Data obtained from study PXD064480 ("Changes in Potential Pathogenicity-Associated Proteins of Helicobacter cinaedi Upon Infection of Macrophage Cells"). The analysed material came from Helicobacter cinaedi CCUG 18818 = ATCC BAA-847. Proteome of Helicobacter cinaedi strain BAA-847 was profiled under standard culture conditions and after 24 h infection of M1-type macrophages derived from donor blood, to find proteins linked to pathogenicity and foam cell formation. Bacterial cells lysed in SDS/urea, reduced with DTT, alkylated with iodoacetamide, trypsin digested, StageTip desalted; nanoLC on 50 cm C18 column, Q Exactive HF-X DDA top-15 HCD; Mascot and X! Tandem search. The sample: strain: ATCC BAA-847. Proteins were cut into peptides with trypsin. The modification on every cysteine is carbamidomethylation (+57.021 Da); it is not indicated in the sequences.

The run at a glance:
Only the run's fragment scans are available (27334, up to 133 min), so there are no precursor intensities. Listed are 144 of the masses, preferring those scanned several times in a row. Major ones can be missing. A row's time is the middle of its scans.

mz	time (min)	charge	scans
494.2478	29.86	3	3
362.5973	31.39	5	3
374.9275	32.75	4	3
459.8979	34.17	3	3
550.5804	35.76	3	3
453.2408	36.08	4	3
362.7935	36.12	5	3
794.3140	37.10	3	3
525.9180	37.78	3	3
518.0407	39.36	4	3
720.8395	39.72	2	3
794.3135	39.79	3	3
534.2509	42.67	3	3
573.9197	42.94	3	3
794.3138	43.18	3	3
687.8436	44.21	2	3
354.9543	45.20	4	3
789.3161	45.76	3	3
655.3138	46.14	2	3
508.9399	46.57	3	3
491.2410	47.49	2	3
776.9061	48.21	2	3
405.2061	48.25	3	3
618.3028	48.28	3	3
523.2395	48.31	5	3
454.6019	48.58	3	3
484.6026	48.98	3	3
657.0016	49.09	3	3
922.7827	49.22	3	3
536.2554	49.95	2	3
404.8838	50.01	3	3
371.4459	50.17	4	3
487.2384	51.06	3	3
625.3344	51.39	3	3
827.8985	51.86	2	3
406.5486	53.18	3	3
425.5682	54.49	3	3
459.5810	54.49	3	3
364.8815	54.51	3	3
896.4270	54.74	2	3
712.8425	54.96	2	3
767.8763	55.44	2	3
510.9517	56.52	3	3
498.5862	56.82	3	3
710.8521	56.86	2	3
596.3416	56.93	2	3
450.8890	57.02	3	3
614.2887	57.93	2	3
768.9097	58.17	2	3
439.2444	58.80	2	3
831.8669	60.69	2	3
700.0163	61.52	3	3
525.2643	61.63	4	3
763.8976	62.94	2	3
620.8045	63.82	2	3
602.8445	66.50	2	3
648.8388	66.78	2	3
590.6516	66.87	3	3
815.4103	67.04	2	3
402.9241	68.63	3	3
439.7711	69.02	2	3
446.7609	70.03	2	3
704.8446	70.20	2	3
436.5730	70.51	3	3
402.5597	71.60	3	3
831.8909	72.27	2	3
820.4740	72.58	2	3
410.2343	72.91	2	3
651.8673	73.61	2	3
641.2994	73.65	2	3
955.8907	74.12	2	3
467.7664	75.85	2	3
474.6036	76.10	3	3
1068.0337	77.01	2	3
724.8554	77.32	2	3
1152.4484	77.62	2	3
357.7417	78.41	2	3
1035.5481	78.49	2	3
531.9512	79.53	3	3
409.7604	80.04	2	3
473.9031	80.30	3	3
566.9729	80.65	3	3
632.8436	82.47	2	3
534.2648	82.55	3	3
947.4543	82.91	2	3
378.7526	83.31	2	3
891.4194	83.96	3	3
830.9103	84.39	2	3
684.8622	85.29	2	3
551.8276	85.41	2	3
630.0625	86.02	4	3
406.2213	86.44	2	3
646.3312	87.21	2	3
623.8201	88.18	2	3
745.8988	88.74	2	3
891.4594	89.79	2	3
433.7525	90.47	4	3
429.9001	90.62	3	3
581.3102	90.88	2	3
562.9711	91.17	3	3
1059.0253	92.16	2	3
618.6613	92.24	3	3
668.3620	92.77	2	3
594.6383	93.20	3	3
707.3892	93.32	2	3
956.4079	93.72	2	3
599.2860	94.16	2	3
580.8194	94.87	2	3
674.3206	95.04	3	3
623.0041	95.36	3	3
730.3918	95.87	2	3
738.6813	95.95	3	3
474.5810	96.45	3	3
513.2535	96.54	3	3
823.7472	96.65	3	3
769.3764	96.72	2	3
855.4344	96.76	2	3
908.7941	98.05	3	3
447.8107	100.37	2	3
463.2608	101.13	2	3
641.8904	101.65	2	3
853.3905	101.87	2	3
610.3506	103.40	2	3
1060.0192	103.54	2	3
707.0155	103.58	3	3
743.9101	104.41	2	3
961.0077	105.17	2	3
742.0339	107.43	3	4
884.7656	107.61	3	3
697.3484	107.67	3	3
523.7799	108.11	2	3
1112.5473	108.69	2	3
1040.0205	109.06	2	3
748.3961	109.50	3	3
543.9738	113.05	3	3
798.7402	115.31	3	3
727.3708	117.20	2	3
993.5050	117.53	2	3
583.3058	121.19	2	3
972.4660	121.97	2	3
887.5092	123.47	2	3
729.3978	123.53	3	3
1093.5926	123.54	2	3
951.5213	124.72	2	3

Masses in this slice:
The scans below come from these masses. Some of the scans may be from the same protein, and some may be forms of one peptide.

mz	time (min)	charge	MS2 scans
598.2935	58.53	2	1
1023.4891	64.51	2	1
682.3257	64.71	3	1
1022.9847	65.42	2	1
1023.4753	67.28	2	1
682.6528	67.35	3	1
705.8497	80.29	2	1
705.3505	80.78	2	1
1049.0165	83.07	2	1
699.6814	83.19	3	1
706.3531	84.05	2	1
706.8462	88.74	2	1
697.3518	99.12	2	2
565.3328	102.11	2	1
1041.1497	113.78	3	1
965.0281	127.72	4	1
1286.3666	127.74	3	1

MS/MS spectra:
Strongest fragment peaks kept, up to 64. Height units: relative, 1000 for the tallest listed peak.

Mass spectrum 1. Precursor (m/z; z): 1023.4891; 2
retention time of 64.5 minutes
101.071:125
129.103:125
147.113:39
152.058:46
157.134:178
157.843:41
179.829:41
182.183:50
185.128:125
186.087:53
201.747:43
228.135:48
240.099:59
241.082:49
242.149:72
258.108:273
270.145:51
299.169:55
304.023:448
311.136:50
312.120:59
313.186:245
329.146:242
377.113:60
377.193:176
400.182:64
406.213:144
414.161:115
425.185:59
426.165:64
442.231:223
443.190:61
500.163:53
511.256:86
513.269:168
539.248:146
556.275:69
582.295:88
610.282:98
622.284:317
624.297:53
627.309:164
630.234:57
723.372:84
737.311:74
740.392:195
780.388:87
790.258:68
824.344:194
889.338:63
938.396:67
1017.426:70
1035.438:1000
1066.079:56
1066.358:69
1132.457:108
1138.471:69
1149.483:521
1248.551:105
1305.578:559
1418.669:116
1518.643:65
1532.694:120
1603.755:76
Best match: AIQEANIGVNPNSDSECVK with an M+1 precursor
Confidence: very high
Other possibilities: none close
Protein: Ribosome-recycling factor (frr, A0AAI8QH22)
Fragment matches: 101.071 imm(Q); 129.103 y1-H2O; 147.113 y1; 157.134 a2; 185.128 b2; 186.087 internal AN; 228.135 internal NI; 240.099 internal QE-H2O; 242.149 internal IQ; 258.108 internal QE; 299.169 internal ANI; 311.136 internal QEA-H2O; 313.186 b3; 329.146 internal QEA; 377.113 internal SEC; 406.213 y3; 414.161 internal PNSD; 442.231 b4; 443.190 internal QEAN; 513.269 b5; 610.282 b6-NH3; 622.284 y5; 627.309 b6; 630.234 internal PNSDSE; 723.372 b7-NH3; 737.311 y6; 740.392 b7; 780.388 b8-NH3; 824.344 y7; 938.396 y8; 1017.426 y9-H2O; 1035.438 y9; 1132.457 y10-NH3; 1149.483 y10; 1248.551 y11; 1305.578 y12; 1418.669 y13; 1532.694 y14; 1603.755 y15

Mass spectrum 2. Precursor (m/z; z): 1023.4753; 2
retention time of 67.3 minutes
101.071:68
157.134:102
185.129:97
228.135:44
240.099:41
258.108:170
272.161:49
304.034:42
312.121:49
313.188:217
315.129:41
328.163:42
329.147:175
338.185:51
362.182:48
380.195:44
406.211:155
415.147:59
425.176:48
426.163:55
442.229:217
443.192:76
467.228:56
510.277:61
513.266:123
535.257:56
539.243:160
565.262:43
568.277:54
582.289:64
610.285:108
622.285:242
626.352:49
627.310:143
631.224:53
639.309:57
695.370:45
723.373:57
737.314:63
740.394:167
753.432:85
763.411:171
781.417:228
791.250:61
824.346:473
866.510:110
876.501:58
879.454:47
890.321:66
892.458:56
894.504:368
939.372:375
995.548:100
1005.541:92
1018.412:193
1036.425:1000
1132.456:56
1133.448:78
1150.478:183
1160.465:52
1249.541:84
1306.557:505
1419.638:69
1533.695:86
Best match: AIQEANIGVNPN(deam)SDSECVK
Confidence: very high
Other possibilities: none close
Protein: Ribosome-recycling factor (frr, A0AAI8QH22)
Fragment matches: 101.071 imm(Q); 157.134 a2; 185.129 b2; 228.135 internal NI; 240.099 internal QE-H2O; 258.108 internal QE; 313.188 b3; 315.129 internal EAN; 329.147 internal QEA; 406.211 y3; 415.147 internal PN(deam)SD; 442.229 b4; 513.266 b5; 535.257 y4; 610.285 b6-NH3; 622.285 y5; 627.310 b6; 631.224 internal PN(deam)SDSE; 723.373 b7-NH3; 737.314 y6; 740.394 b7; 824.346 y7; 879.454 b9-NH3; 939.372 y8; 1018.412 y9-H2O; 1036.425 y9; 1132.456 y10-H2O; 1133.448 y10-NH3; 1150.478 y10; 1249.541 y11; 1306.557 y12; 1419.638 y13; 1533.695 y14

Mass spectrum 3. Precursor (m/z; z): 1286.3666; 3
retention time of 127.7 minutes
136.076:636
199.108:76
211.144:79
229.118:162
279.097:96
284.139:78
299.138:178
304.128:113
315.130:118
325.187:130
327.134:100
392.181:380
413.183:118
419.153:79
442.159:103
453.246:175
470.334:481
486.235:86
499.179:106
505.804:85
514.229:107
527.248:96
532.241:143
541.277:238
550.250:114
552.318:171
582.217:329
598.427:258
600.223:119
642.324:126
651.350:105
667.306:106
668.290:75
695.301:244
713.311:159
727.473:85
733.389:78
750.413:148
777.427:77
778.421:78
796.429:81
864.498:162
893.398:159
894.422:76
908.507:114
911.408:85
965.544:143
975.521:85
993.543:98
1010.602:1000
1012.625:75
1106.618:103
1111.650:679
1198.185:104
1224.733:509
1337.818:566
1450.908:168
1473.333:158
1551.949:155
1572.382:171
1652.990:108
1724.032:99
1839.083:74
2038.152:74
Best match: IDYYGTPTPLNQVGSVIAQDATTIIITPWEKPLLK with an M+1 precursor
Confidence: very high
Other possibilities: none close
Protein: Ribosome-recycling factor (frr, A0AAI8QH22)
Fragment matches: 136.076 imm(Y); 199.108 internal TP; 211.144 internal PL; 229.118 b2; 279.097 internal DY; 284.139 internal PW; 299.138 internal YY-CO; 315.130 internal AQD; 325.187 internal PLN; 327.134 internal YY; 392.181 b3; 413.183 internal PWE; 442.159 internal DYY; 453.246 internal PLNQ; 470.334 y4; 499.179 internal DYYG; 505.804 y8^2+; 514.229 internal TPWE; 541.277 internal PWEK; 598.427 y5; 695.301 b6-H2O; 713.311 b6; 727.473 y6; 893.398 b8-H2O; 911.408 b8; 1010.602 y8; 1111.650 y9; 1224.733 y10; 1337.818 y11; 1450.908 y12; 1473.333 y27^2+; 1551.949 y13; 1572.382 y29^2+; 1652.990 y14; 1724.032 y15; 2038.152 y18

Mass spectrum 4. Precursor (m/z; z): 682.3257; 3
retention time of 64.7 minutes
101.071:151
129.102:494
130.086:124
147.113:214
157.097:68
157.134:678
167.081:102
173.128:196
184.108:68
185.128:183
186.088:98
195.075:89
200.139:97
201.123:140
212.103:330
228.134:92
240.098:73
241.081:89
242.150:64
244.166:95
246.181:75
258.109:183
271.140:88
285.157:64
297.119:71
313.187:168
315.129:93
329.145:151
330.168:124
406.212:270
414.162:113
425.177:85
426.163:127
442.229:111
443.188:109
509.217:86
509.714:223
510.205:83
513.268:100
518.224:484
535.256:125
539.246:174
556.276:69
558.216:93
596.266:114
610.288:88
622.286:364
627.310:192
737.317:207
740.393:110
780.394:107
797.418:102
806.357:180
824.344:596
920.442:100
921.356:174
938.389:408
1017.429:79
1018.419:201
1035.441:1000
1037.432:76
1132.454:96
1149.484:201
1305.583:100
Compared with scan 2, this peptide measures about 0.98 Da lighter. Shared peaks include that scan's b5, b6, b7, y3, y4, y5, y6 and y7. Moved by the same mass: that scan's y8 to 938.389, y9 to 1035.441, y10 to 1149.484, y12 to 1305.583.
Best match: AIQEANIGVNPNSDSECVK
Confidence: very high
Other possibilities: none close
Protein: Ribosome-recycling factor (frr, A0AAI8QH22)
Fragment matches: 101.071 imm(Q); 129.102 y1-H2O; 130.086 y1-NH3; 147.113 y1; 157.097 internal GV; 157.134 a2; 184.108 internal NP-CO; 185.128 b2; 186.088 internal AN; 200.139 internal NI-CO; 212.103 internal NP; 228.134 internal NI; 240.098 internal QE-H2O; 242.150 internal IQ; 246.181 y2; 258.109 internal QE; 271.140 internal GVN; 285.157 internal NIG; 297.119 internal EAN-H2O; 313.187 b3; 315.129 internal EAN; 329.145 internal QEA; 406.212 y3; 414.162 internal PNSD; 442.229 b4; 443.188 internal QEAN; 509.217 y9-H2O^2+; 509.714 y9-NH3^2+; 513.268 b5; 518.224 y9^2+; 535.256 y4; 610.288 b6-NH3; 622.286 y5; 627.310 b6; 737.317 y6; 740.393 b7; 780.394 b8-NH3; 797.418 b8; 824.344 y7; 921.356 y8-NH3; 938.389 y8; 1017.429 y9-H2O; 1018.419 y9-NH3; 1035.441 y9; 1132.454 y10-NH3; 1149.484 y10; 1305.583 y12

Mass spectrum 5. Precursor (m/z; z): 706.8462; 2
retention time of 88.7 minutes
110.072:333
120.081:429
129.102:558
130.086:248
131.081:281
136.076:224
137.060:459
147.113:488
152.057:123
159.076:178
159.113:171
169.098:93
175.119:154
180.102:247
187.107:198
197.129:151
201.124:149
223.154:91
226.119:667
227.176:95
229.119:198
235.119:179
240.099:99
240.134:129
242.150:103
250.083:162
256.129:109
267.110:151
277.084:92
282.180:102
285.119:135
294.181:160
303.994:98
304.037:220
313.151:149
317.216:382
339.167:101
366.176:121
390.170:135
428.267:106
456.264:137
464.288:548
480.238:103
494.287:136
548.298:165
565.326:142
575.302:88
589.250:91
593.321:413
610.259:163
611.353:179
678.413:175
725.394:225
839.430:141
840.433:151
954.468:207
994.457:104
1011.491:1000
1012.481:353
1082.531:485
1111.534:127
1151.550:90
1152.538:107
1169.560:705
Best match: GSVSAGNN(deam)NFFGLK
Confidence: moderate
Other possibilities: GSVSAGN(deam)NNFFGLK, very low; GSVSAGNNN(deam)FFGLK, very low
These differ only in where the modification sits.
Protein: Beta-lactamase (HCBAA847_2161, A0AAI8MKU1)
Fragment matches for the leading candidate: 120.081 imm(F); 129.102 y1-H2O; 130.086 y1-NH3; 131.081 internal SA-CO; 147.113 y1; 159.076 internal SA; 159.113 internal SV-CO; 169.098 internal SV-H2O; 187.107 internal SV; 226.119 b3-H2O; 313.151 b4-H2O; 317.216 y3; 464.288 y4; 611.353 y5; 725.394 y6; 840.433 y7; 954.468 y8; 994.457 y9-NH3; 1011.491 y9; 1082.531 y10; 1151.550 y11-H2O; 1152.538 y11-NH3; 1169.560 y11

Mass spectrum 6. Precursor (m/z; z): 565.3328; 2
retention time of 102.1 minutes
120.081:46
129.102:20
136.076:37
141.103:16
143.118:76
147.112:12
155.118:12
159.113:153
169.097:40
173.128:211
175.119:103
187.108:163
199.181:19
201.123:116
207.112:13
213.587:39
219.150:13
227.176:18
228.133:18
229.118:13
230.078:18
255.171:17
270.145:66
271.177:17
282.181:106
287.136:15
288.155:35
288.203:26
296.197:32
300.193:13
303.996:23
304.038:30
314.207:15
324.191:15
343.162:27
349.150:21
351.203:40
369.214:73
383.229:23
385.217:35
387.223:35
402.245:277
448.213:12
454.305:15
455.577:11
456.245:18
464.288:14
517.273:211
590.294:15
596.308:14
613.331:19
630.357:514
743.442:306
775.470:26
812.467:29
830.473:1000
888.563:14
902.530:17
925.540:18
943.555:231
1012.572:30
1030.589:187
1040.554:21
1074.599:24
Best match: VSISILDNIR
Confidence: very high
Other possibilities: none close
Protein: Ribosome-recycling factor (frr, A0AAI8QH22)
Fragment matches: 159.113 a2; 169.097 b2-H2O; 173.128 internal SI-CO; 175.119 y1; 187.108 b2; 199.181 internal IL-CO; 201.123 internal SI; 227.176 internal IL; 228.133 internal NI; 229.118 internal LD; 230.078 internal DN; 270.145 internal SIS-H2O; 271.177 y2-NH3; 282.181 b3-H2O; 288.155 internal SIS; 288.203 y2; 296.197 internal ISI-H2O; 300.193 b3; 314.207 internal ISI; 343.162 internal LDN; 369.214 b4-H2O; 385.217 y3-NH3; 387.223 b4; 402.245 y3; 456.245 internal ILDN; 517.273 y4; 613.331 y5-NH3; 630.357 y5; 743.442 y6; 812.467 y7-H2O; 830.473 y7; 925.540 y8-H2O; 943.555 y8; 1012.572 y9-H2O; 1030.589 y9

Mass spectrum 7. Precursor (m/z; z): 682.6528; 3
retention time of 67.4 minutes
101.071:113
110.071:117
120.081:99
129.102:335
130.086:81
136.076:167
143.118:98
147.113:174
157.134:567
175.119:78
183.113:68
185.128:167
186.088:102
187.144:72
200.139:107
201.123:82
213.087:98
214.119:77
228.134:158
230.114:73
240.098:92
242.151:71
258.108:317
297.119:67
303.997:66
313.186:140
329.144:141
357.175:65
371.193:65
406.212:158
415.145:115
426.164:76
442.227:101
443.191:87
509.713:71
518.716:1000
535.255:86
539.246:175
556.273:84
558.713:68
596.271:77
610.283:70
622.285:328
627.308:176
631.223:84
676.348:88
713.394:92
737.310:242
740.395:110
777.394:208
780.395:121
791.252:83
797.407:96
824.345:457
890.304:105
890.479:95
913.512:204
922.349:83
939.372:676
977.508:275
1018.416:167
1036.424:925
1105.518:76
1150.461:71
The same neutral mass as scan 2, in a different charge state and at about the same time. Shared peaks include scan 2's y3, y4, y5, y6, y7, y8, y9 and y10.
Best match: AIQEANIGVNPN(deam)SDSECVK
Confidence: very high
Other possibilities: none close
Protein: Ribosome-recycling factor (frr, A0AAI8QH22)
Fragment matches: 101.071 imm(Q); 129.102 y1-H2O; 130.086 y1-NH3; 147.113 y1; 157.134 a2; 185.128 b2; 186.088 internal AN; 200.139 internal NI-CO; 213.087 internal PN(deam); 214.119 internal VN; 228.134 internal NI; 230.114 internal QE-CO; 240.098 internal QE-H2O; 242.151 internal IQ; 258.108 internal QE; 313.186 b3; 329.144 internal QEA; 371.193 internal IQE; 406.212 y3; 415.145 internal PN(deam)SD; 442.227 b4; 443.191 internal QEAN; 509.713 y9-H2O^2+; 518.716 y9^2+; 535.255 y4; 610.283 b6-NH3; 622.285 y5; 627.308 b6; 631.223 internal PN(deam)SDSE; 737.310 y6; 740.395 b7; 780.395 b8-NH3; 797.407 b8; 824.345 y7; 922.349 y8-NH3; 939.372 y8; 1018.416 y9-H2O; 1036.424 y9; 1150.461 y10

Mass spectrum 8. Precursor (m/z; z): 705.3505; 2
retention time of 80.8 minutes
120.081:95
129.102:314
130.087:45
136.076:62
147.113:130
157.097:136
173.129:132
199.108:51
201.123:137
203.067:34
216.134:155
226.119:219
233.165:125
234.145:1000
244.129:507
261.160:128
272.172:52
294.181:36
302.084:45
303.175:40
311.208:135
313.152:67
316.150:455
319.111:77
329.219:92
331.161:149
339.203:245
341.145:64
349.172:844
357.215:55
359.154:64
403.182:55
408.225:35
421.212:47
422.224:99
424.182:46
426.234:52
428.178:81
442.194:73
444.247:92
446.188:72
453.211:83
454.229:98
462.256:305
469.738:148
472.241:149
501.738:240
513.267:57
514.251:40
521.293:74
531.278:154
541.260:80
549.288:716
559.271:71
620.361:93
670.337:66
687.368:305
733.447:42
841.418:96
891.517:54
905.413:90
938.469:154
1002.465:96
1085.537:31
Best match: LFFPPM(ox)TQEQR
Confidence: moderate
Other possibilities: none close
Protein: Ribosome-recycling factor (frr, A0AAI8QH22), if the peptide is right
Fragment matches: 120.081 imm(F); 233.165 a2; 261.160 b2; 303.175 y2; 331.161 y5^2+; 408.225 b3; 421.212 y7-CH4SO^2+; 453.211 y7^2+; 469.738 y8-CH4SO^2+; 501.738 y8^2+; 841.418 y7-CH4SO; 905.413 y7; 938.469 y8-CH4SO; 1002.465 y8; 1085.537 y9-CH4SO

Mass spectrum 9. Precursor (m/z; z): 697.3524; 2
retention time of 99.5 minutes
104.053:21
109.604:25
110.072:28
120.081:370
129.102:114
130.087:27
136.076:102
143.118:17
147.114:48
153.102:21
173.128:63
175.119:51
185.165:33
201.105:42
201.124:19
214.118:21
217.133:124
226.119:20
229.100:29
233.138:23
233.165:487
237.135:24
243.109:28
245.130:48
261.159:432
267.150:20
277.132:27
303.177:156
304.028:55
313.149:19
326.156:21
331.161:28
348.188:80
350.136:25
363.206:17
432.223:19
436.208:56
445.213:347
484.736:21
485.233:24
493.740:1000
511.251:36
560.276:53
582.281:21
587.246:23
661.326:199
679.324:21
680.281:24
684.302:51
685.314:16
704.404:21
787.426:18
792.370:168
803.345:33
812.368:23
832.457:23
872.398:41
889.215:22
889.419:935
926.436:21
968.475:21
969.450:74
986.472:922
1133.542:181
Best match: LFFPPMTQEQR
Confidence: very high
Other possibilities: none close
Protein: Ribosome-recycling factor (frr, A0AAI8QH22)
Fragment matches: 104.053 imm(M); 120.081 imm(F); 175.119 y1; 201.105 internal PM-CO; 217.133 internal FP-CO; 229.100 internal PM; 233.165 a2; 245.130 internal FP; 261.159 b2; 303.177 y2; 326.156 internal PPM; 432.223 y3; 436.208 y7-H2O^2+; 445.213 y7^2+; 484.736 y8-H2O^2+; 485.233 y8-H2O^2+ isotope; 493.740 y8^2+; 560.276 y4; 587.246 internal PMTQE; 661.326 y5; 684.302 internal PPMTQE; 792.370 y6; 872.398 y7-NH3; 889.419 y7; 969.450 y8-NH3; 986.472 y8; 1133.542 y9

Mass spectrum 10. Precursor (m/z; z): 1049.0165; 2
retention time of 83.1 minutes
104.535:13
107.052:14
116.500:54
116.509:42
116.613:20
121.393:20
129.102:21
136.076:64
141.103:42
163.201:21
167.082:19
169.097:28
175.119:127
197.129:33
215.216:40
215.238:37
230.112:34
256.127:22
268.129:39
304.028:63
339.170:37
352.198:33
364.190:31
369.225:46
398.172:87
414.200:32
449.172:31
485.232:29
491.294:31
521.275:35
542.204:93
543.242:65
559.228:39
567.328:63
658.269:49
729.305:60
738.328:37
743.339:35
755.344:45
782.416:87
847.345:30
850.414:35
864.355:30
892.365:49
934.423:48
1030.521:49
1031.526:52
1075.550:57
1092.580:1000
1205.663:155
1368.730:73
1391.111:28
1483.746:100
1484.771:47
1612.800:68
Best match: APSTQEDYIPNVNTPTPPR
Confidence: very high
Other possibilities: none close
Protein: Beta-lactamase (HCBAA847_2161, A0AAI8MKU1)
Fragment matches: 136.076 imm(Y); 141.103 a2; 169.097 b2; 175.119 y1; 230.112 internal TQ; 256.127 b3; 339.170 b4-H2O; 352.198 y3-NH3; 369.225 y3; 414.200 internal PSTQ; 485.232 b5; 543.242 internal PSTQE; 567.328 y5; 658.269 internal PSTQED; 729.305 b7; 782.416 y7; 892.365 b8; 1075.550 y10-NH3; 1092.580 y10; 1205.663 y11; 1368.730 y12; 1483.746 y13; 1612.800 y14

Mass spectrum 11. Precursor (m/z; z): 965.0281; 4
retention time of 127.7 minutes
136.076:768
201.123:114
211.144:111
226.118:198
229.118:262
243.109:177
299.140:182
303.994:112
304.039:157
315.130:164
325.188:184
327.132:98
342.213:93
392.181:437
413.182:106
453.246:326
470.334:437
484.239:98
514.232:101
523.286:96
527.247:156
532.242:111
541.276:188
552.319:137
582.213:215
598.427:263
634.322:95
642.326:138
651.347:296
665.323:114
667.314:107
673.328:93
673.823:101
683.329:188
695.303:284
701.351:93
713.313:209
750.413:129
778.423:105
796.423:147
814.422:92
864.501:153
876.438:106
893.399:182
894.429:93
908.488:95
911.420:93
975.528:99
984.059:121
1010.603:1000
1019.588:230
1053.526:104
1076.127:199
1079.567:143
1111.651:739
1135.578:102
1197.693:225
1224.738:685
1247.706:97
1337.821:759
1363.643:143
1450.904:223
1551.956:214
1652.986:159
Best match: IDYYGTPTPLNQVGSVIAQDATTIIITPWEKPLLK with an M+1 precursor
Confidence: very high
Other possibilities: none close
Protein: Ribosome-recycling factor (frr, A0AAI8QH22)
Fragment matches: 136.076 imm(Y); 201.123 a2; 211.144 internal PL; 229.118 b2; 243.109 internal NQ; 299.140 internal YY-CO; 315.130 internal AQD; 325.188 internal PLN; 327.132 internal YY; 392.181 b3; 413.182 internal PWE; 453.246 internal PLNQ; 470.334 y4; 514.232 internal TPWE; 523.286 internal PTPLN; 541.276 internal PWEK; 598.427 y5; 651.347 internal PTPLNQ; 695.303 b6-H2O; 713.313 b6; 893.399 b8-H2O; 911.420 b8; 984.059 y17^2+; 1010.603 y8; 1019.588 y18^2+; 1076.127 y19^2+; 1111.651 y9; 1197.693 y22^2+; 1224.738 y10; 1337.821 y11; 1363.643 b12; 1450.904 y12; 1551.956 y13; 1652.986 y14

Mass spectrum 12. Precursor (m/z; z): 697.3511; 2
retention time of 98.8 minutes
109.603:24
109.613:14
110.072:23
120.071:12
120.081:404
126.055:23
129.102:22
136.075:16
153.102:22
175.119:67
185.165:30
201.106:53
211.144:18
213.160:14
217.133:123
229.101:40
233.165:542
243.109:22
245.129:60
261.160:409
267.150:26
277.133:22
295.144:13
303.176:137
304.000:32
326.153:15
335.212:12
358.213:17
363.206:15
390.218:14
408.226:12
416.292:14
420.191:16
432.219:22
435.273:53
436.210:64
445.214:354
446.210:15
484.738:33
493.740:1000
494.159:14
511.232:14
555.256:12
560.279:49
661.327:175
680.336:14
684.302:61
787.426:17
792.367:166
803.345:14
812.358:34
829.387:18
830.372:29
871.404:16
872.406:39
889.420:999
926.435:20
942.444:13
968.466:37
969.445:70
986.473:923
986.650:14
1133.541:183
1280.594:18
Same precursor as scan 9. Shared peaks include scan 9's y4, y5, y6, y7, y7^2+, y8, y8^2+ and y9.
Best match: LFFPPMTQEQR
Confidence: very high
Other possibilities: none close
Protein: Ribosome-recycling factor (frr, A0AAI8QH22)
Fragment matches: 120.081 imm(F); 175.119 y1; 201.106 internal PM-CO; 217.133 internal FP-CO; 229.101 internal PM; 233.165 a2; 245.129 internal FP; 261.160 b2; 267.150 internal FF-CO; 295.144 internal FF; 303.176 y2; 326.153 internal PPM; 390.218 b3-H2O; 408.226 b3; 432.219 y3; 436.210 y7-H2O^2+; 445.214 y7^2+; 484.738 y8-H2O^2+; 493.740 y8^2+; 555.256 internal PPMTQ; 560.279 y4; 661.327 y5; 684.302 internal PPMTQE; 792.367 y6; 871.404 y7-H2O; 889.420 y7; 968.466 y8-H2O; 969.445 y8-NH3; 986.473 y8; 1133.541 y9

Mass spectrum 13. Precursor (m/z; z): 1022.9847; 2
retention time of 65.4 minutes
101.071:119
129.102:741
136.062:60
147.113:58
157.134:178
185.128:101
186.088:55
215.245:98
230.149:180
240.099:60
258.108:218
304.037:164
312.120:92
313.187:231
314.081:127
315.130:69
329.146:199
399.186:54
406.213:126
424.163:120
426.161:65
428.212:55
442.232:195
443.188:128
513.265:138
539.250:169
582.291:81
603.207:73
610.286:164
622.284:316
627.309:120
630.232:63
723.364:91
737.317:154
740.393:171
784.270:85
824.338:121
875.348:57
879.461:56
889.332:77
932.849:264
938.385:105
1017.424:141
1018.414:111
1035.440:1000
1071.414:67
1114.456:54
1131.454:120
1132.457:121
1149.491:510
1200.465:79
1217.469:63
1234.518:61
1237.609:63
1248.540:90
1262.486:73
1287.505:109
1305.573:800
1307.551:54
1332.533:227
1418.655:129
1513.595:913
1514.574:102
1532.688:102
Same neutral mass as scan 4, in a different charge state. Recurring here: scan 4's y3, y5, y6, y7, y8, y9, y10 and y12.
Best match: AIQEANIGVNPNSDSECVK
Confidence: very high
Other possibilities: none close
Protein: Ribosome-recycling factor (frr, A0AAI8QH22)
Fragment matches: 101.071 imm(Q); 129.102 y1-H2O; 147.113 y1; 157.134 a2; 185.128 b2; 186.088 internal AN; 240.099 internal QE-H2O; 258.108 internal QE; 313.187 b3; 315.130 internal EAN; 329.146 internal QEA; 406.213 y3; 428.212 internal EANI; 442.232 b4; 443.188 internal QEAN; 513.265 b5; 610.286 b6-NH3; 622.284 y5; 627.309 b6; 630.232 internal PNSDSE; 723.364 b7-NH3; 737.317 y6; 740.393 b7; 824.338 y7; 879.461 b9-NH3; 938.385 y8; 1017.424 y9-H2O; 1018.414 y9-NH3; 1035.440 y9; 1131.454 y10-H2O; 1132.457 y10-NH3; 1149.491 y10; 1248.540 y11; 1305.573 y12; 1418.655 y13; 1532.688 y14

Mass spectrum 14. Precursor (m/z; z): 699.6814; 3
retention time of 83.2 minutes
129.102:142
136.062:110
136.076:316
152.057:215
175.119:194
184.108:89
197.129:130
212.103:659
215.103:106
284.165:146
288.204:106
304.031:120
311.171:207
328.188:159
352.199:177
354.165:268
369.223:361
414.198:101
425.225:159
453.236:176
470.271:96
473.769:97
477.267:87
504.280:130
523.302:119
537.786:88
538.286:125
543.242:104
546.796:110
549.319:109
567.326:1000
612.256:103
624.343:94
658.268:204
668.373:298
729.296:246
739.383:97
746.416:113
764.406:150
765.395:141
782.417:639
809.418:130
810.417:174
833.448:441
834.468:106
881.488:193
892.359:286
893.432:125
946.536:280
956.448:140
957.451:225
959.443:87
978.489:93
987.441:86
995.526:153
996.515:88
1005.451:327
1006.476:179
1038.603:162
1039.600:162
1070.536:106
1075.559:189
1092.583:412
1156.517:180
Same neutral mass as scan 10, in a different charge state and at about the same time. Recurring here: that scan's b7, b8, y1, y3, y5, y7 and y10.
Best match: APSTQEDYIPNVNTPTPPR
Confidence: very high
Other possibilities: none close
Protein: Beta-lactamase (HCBAA847_2161, A0AAI8MKU1)
Fragment matches: 136.076 imm(Y); 175.119 y1; 184.108 internal PN-CO; 212.103 internal PN; 284.165 y5^2+; 311.171 internal PNV; 352.199 y3-NH3; 369.223 y3; 414.198 internal PSTQ; 470.271 y4; 537.786 y10-H2O^2+; 538.286 y10-NH3^2+; 543.242 internal PSTQE; 546.796 y10^2+; 549.319 y5-H2O; 567.326 y5; 658.268 internal PSTQED; 668.373 y6; 729.296 b7; 764.406 y7-H2O; 765.395 y7-NH3; 782.417 y7; 881.488 y8; 892.359 b8; 956.448 y17-NH3^2+; 978.489 y9-NH3; 987.441 b9-H2O; 995.526 y9; 1005.451 b9; 1075.559 y10-NH3; 1092.583 y10

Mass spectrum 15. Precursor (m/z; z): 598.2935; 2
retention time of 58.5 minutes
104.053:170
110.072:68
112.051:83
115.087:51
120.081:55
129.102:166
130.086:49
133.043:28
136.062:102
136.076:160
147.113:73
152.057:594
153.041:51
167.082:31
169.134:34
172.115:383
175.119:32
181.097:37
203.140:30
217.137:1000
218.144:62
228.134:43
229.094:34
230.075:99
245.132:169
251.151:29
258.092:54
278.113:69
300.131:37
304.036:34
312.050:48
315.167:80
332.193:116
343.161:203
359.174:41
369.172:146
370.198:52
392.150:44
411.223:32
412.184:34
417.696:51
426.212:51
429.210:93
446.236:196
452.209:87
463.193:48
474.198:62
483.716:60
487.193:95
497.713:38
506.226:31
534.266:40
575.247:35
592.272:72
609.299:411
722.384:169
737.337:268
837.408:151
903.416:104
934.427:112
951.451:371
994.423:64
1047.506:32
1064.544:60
Best match: MLNDIYNNAK
Confidence: very high
Other possibilities: none close
Protein: Ribosome-recycling factor (frr, A0AAI8QH22)
Fragment matches: 104.053 imm(M); 129.102 y1-H2O; 130.086 y1-NH3; 136.076 imm(Y); 147.113 y1; 217.137 a2; 228.134 internal LN; 229.094 internal NN; 230.075 internal ND; 245.132 b2; 278.113 internal YN; 300.131 internal NNA; 315.167 y3-NH3; 332.193 y3; 343.161 internal LND; 359.174 b3; 429.210 y4-NH3; 446.236 y4; 463.193 internal YNNA; 474.198 b4; 506.226 internal NDIY; 592.272 y5-NH3; 609.299 y5; 722.384 y6; 837.408 y7; 934.427 y8-NH3; 951.451 y8; 1047.506 y9-NH3; 1064.544 y9

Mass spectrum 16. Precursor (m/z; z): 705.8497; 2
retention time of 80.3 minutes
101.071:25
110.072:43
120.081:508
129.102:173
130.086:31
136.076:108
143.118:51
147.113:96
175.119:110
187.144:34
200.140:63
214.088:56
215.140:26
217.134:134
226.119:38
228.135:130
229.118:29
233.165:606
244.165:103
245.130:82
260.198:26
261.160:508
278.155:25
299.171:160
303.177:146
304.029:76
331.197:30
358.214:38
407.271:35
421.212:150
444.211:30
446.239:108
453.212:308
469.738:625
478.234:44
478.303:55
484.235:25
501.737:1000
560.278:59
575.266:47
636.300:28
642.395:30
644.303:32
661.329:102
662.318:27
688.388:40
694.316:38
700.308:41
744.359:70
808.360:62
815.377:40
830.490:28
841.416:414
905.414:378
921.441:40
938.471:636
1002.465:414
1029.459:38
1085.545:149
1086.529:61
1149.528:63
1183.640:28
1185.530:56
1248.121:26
Best match: LFFPPM(ox)TQEQR with an M+1 precursor
Confidence: very high
Other possibilities: none close
Protein: Ribosome-recycling factor (frr, A0AAI8QH22)
Fragment matches: 101.071 imm(Q); 120.081 imm(F); 175.119 y1; 217.134 internal FP-CO; 233.165 a2; 245.130 internal FP; 261.160 b2; 303.177 y2; 421.212 y7-CH4SO^2+; 453.212 y7^2+; 469.738 y8-CH4SO^2+; 501.737 y8^2+; 560.278 y4; 575.266 y9^2+; 644.303 y5-NH3; 661.329 y5; 744.359 y6-CH4SO; 808.360 y6; 841.416 y7-CH4SO; 905.414 y7; 938.471 y8-CH4SO; 1002.465 y8; 1149.528 y9

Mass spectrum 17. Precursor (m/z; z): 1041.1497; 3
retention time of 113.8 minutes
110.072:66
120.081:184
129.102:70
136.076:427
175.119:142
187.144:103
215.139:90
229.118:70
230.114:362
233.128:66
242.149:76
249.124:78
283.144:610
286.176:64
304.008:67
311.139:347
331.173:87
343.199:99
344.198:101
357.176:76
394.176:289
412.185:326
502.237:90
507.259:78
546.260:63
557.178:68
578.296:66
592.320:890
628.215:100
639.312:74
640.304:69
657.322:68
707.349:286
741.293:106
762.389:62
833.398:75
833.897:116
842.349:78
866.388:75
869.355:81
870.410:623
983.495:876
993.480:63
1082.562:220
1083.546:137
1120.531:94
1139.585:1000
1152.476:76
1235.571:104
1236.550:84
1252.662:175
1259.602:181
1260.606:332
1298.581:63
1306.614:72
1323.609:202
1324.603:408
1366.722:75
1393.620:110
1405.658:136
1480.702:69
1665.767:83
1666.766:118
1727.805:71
Best match: YFTLACDSGHIQSCNNLGVLYDGGFGVR with an M+1 precursor
Confidence: very high
Other possibilities: none close
Protein: Beta-lactamase (HCBAA847_2161, A0AAI8MKU1)
Fragment matches: 110.072 imm(H); 120.081 imm(F); 136.076 imm(Y); 175.119 y1; 187.144 internal TL-CO; 215.139 internal TL; 242.149 internal IQ; 249.124 internal FT; 283.144 a2; 286.176 internal TLA; 311.139 b2; 394.176 b3-H2O; 412.185 b3; 507.259 b4-H2O; 578.296 b5-H2O; 592.320 y6; 707.349 y7; 869.355 b15-NH3^2+; 870.410 y8; 983.495 y9; 1082.562 y10; 1139.585 y11; 1152.476 b10; 1252.662 y12; 1298.581 y24^2+; 1366.722 y13; 1393.620 b12; 1405.658 y26^2+; 1727.805 y16

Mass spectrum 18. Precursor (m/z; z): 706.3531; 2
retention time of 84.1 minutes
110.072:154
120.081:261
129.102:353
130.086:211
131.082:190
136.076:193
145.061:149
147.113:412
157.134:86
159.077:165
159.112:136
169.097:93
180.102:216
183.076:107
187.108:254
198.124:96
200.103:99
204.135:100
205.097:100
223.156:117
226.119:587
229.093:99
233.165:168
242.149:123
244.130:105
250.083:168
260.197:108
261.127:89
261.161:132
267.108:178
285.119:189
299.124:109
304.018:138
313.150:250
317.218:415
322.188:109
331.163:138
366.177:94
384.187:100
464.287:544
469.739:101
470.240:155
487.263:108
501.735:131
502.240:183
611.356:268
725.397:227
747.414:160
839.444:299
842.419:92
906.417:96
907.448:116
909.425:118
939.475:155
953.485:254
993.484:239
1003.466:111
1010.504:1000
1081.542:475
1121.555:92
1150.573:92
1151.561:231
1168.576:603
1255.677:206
Best match: GSVSAGNNNFFGLK
Confidence: very high
Other possibilities: none close
Protein: Beta-lactamase (HCBAA847_2161, A0AAI8MKU1)
Fragment matches: 120.081 imm(F); 129.102 y1-H2O; 130.086 y1-NH3; 131.082 internal SA-CO; 145.061 b2; 147.113 y1; 159.077 internal SA; 159.112 internal SV-CO; 169.097 internal SV-H2O; 187.108 internal SV; 205.097 internal FG; 226.119 b3-H2O; 229.093 internal NN; 244.130 b3; 260.197 y2; 313.150 b4-H2O; 317.218 y3; 331.163 b4; 384.187 b5-H2O; 464.287 y4; 611.356 y5; 725.397 y6; 839.444 y7; 953.485 y8; 993.484 y9-NH3; 1010.504 y9; 1081.542 y10; 1150.573 y11-H2O; 1168.576 y11

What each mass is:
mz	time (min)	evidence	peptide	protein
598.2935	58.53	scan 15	MLNDIYNNAK	frr
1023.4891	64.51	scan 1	AIQEANIGVNPNSDSECVK with an M+1 precursor	frr
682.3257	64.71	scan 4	AIQEANIGVNPNSDSECVK	frr
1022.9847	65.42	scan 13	AIQEANIGVNPNSDSECVK	frr
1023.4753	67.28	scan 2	AIQEANIGVNPN(deam)SDSECVK	frr
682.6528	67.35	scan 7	AIQEANIGVNPN(deam)SDSECVK	frr
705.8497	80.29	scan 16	LFFPPM(ox)TQEQR with an M+1 precursor	frr
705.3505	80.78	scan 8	LFFPPM(ox)TQEQR (uncertain)	frr, if the peptide is right
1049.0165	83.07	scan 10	APSTQEDYIPNVNTPTPPR	Beta-lactamase (A0AAI8MKU1)
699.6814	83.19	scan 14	APSTQEDYIPNVNTPTPPR	Beta-lactamase (A0AAI8MKU1)
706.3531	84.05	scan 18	GSVSAGNNNFFGLK	Beta-lactamase (A0AAI8MKU1)
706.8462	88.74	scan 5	GSVSAGNN(deam)NFFGLK (site uncertain)	Beta-lactamase (A0AAI8MKU1)
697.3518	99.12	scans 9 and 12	LFFPPMTQEQR	frr
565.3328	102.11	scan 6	VSISILDNIR	frr
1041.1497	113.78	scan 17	YFTLACDSGHIQSCNNLGVLYDGGFGVR with an M+1 precursor	Beta-lactamase (A0AAI8MKU1)
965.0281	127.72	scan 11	IDYYGTPTPLNQVGSVIAQDATTIIITPWEKPLLK with an M+1 precursor	frr
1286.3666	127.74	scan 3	IDYYGTPTPLNQVGSVIAQDATTIIITPWEKPLLK with an M+1 precursor	frr

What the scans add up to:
- Scans 1, 2, 3, 4, 6, 7, 9, 11, 12, 13, 15 and 16: 5 peptides of Ribosome-recycling factor (frr, A0AAI8QH22). These scans cover residues 1-10, 32-76 and 81-110 of its 185 residues. Scan 8 may belong here too.
- Scans 5, 10, 14, 17 and 18: 3 peptides of Beta-lactamase (HCBAA847_2161, A0AAI8MKU1). These scans cover residues 31-49, 290-317 and 349-362 of its 362 residues.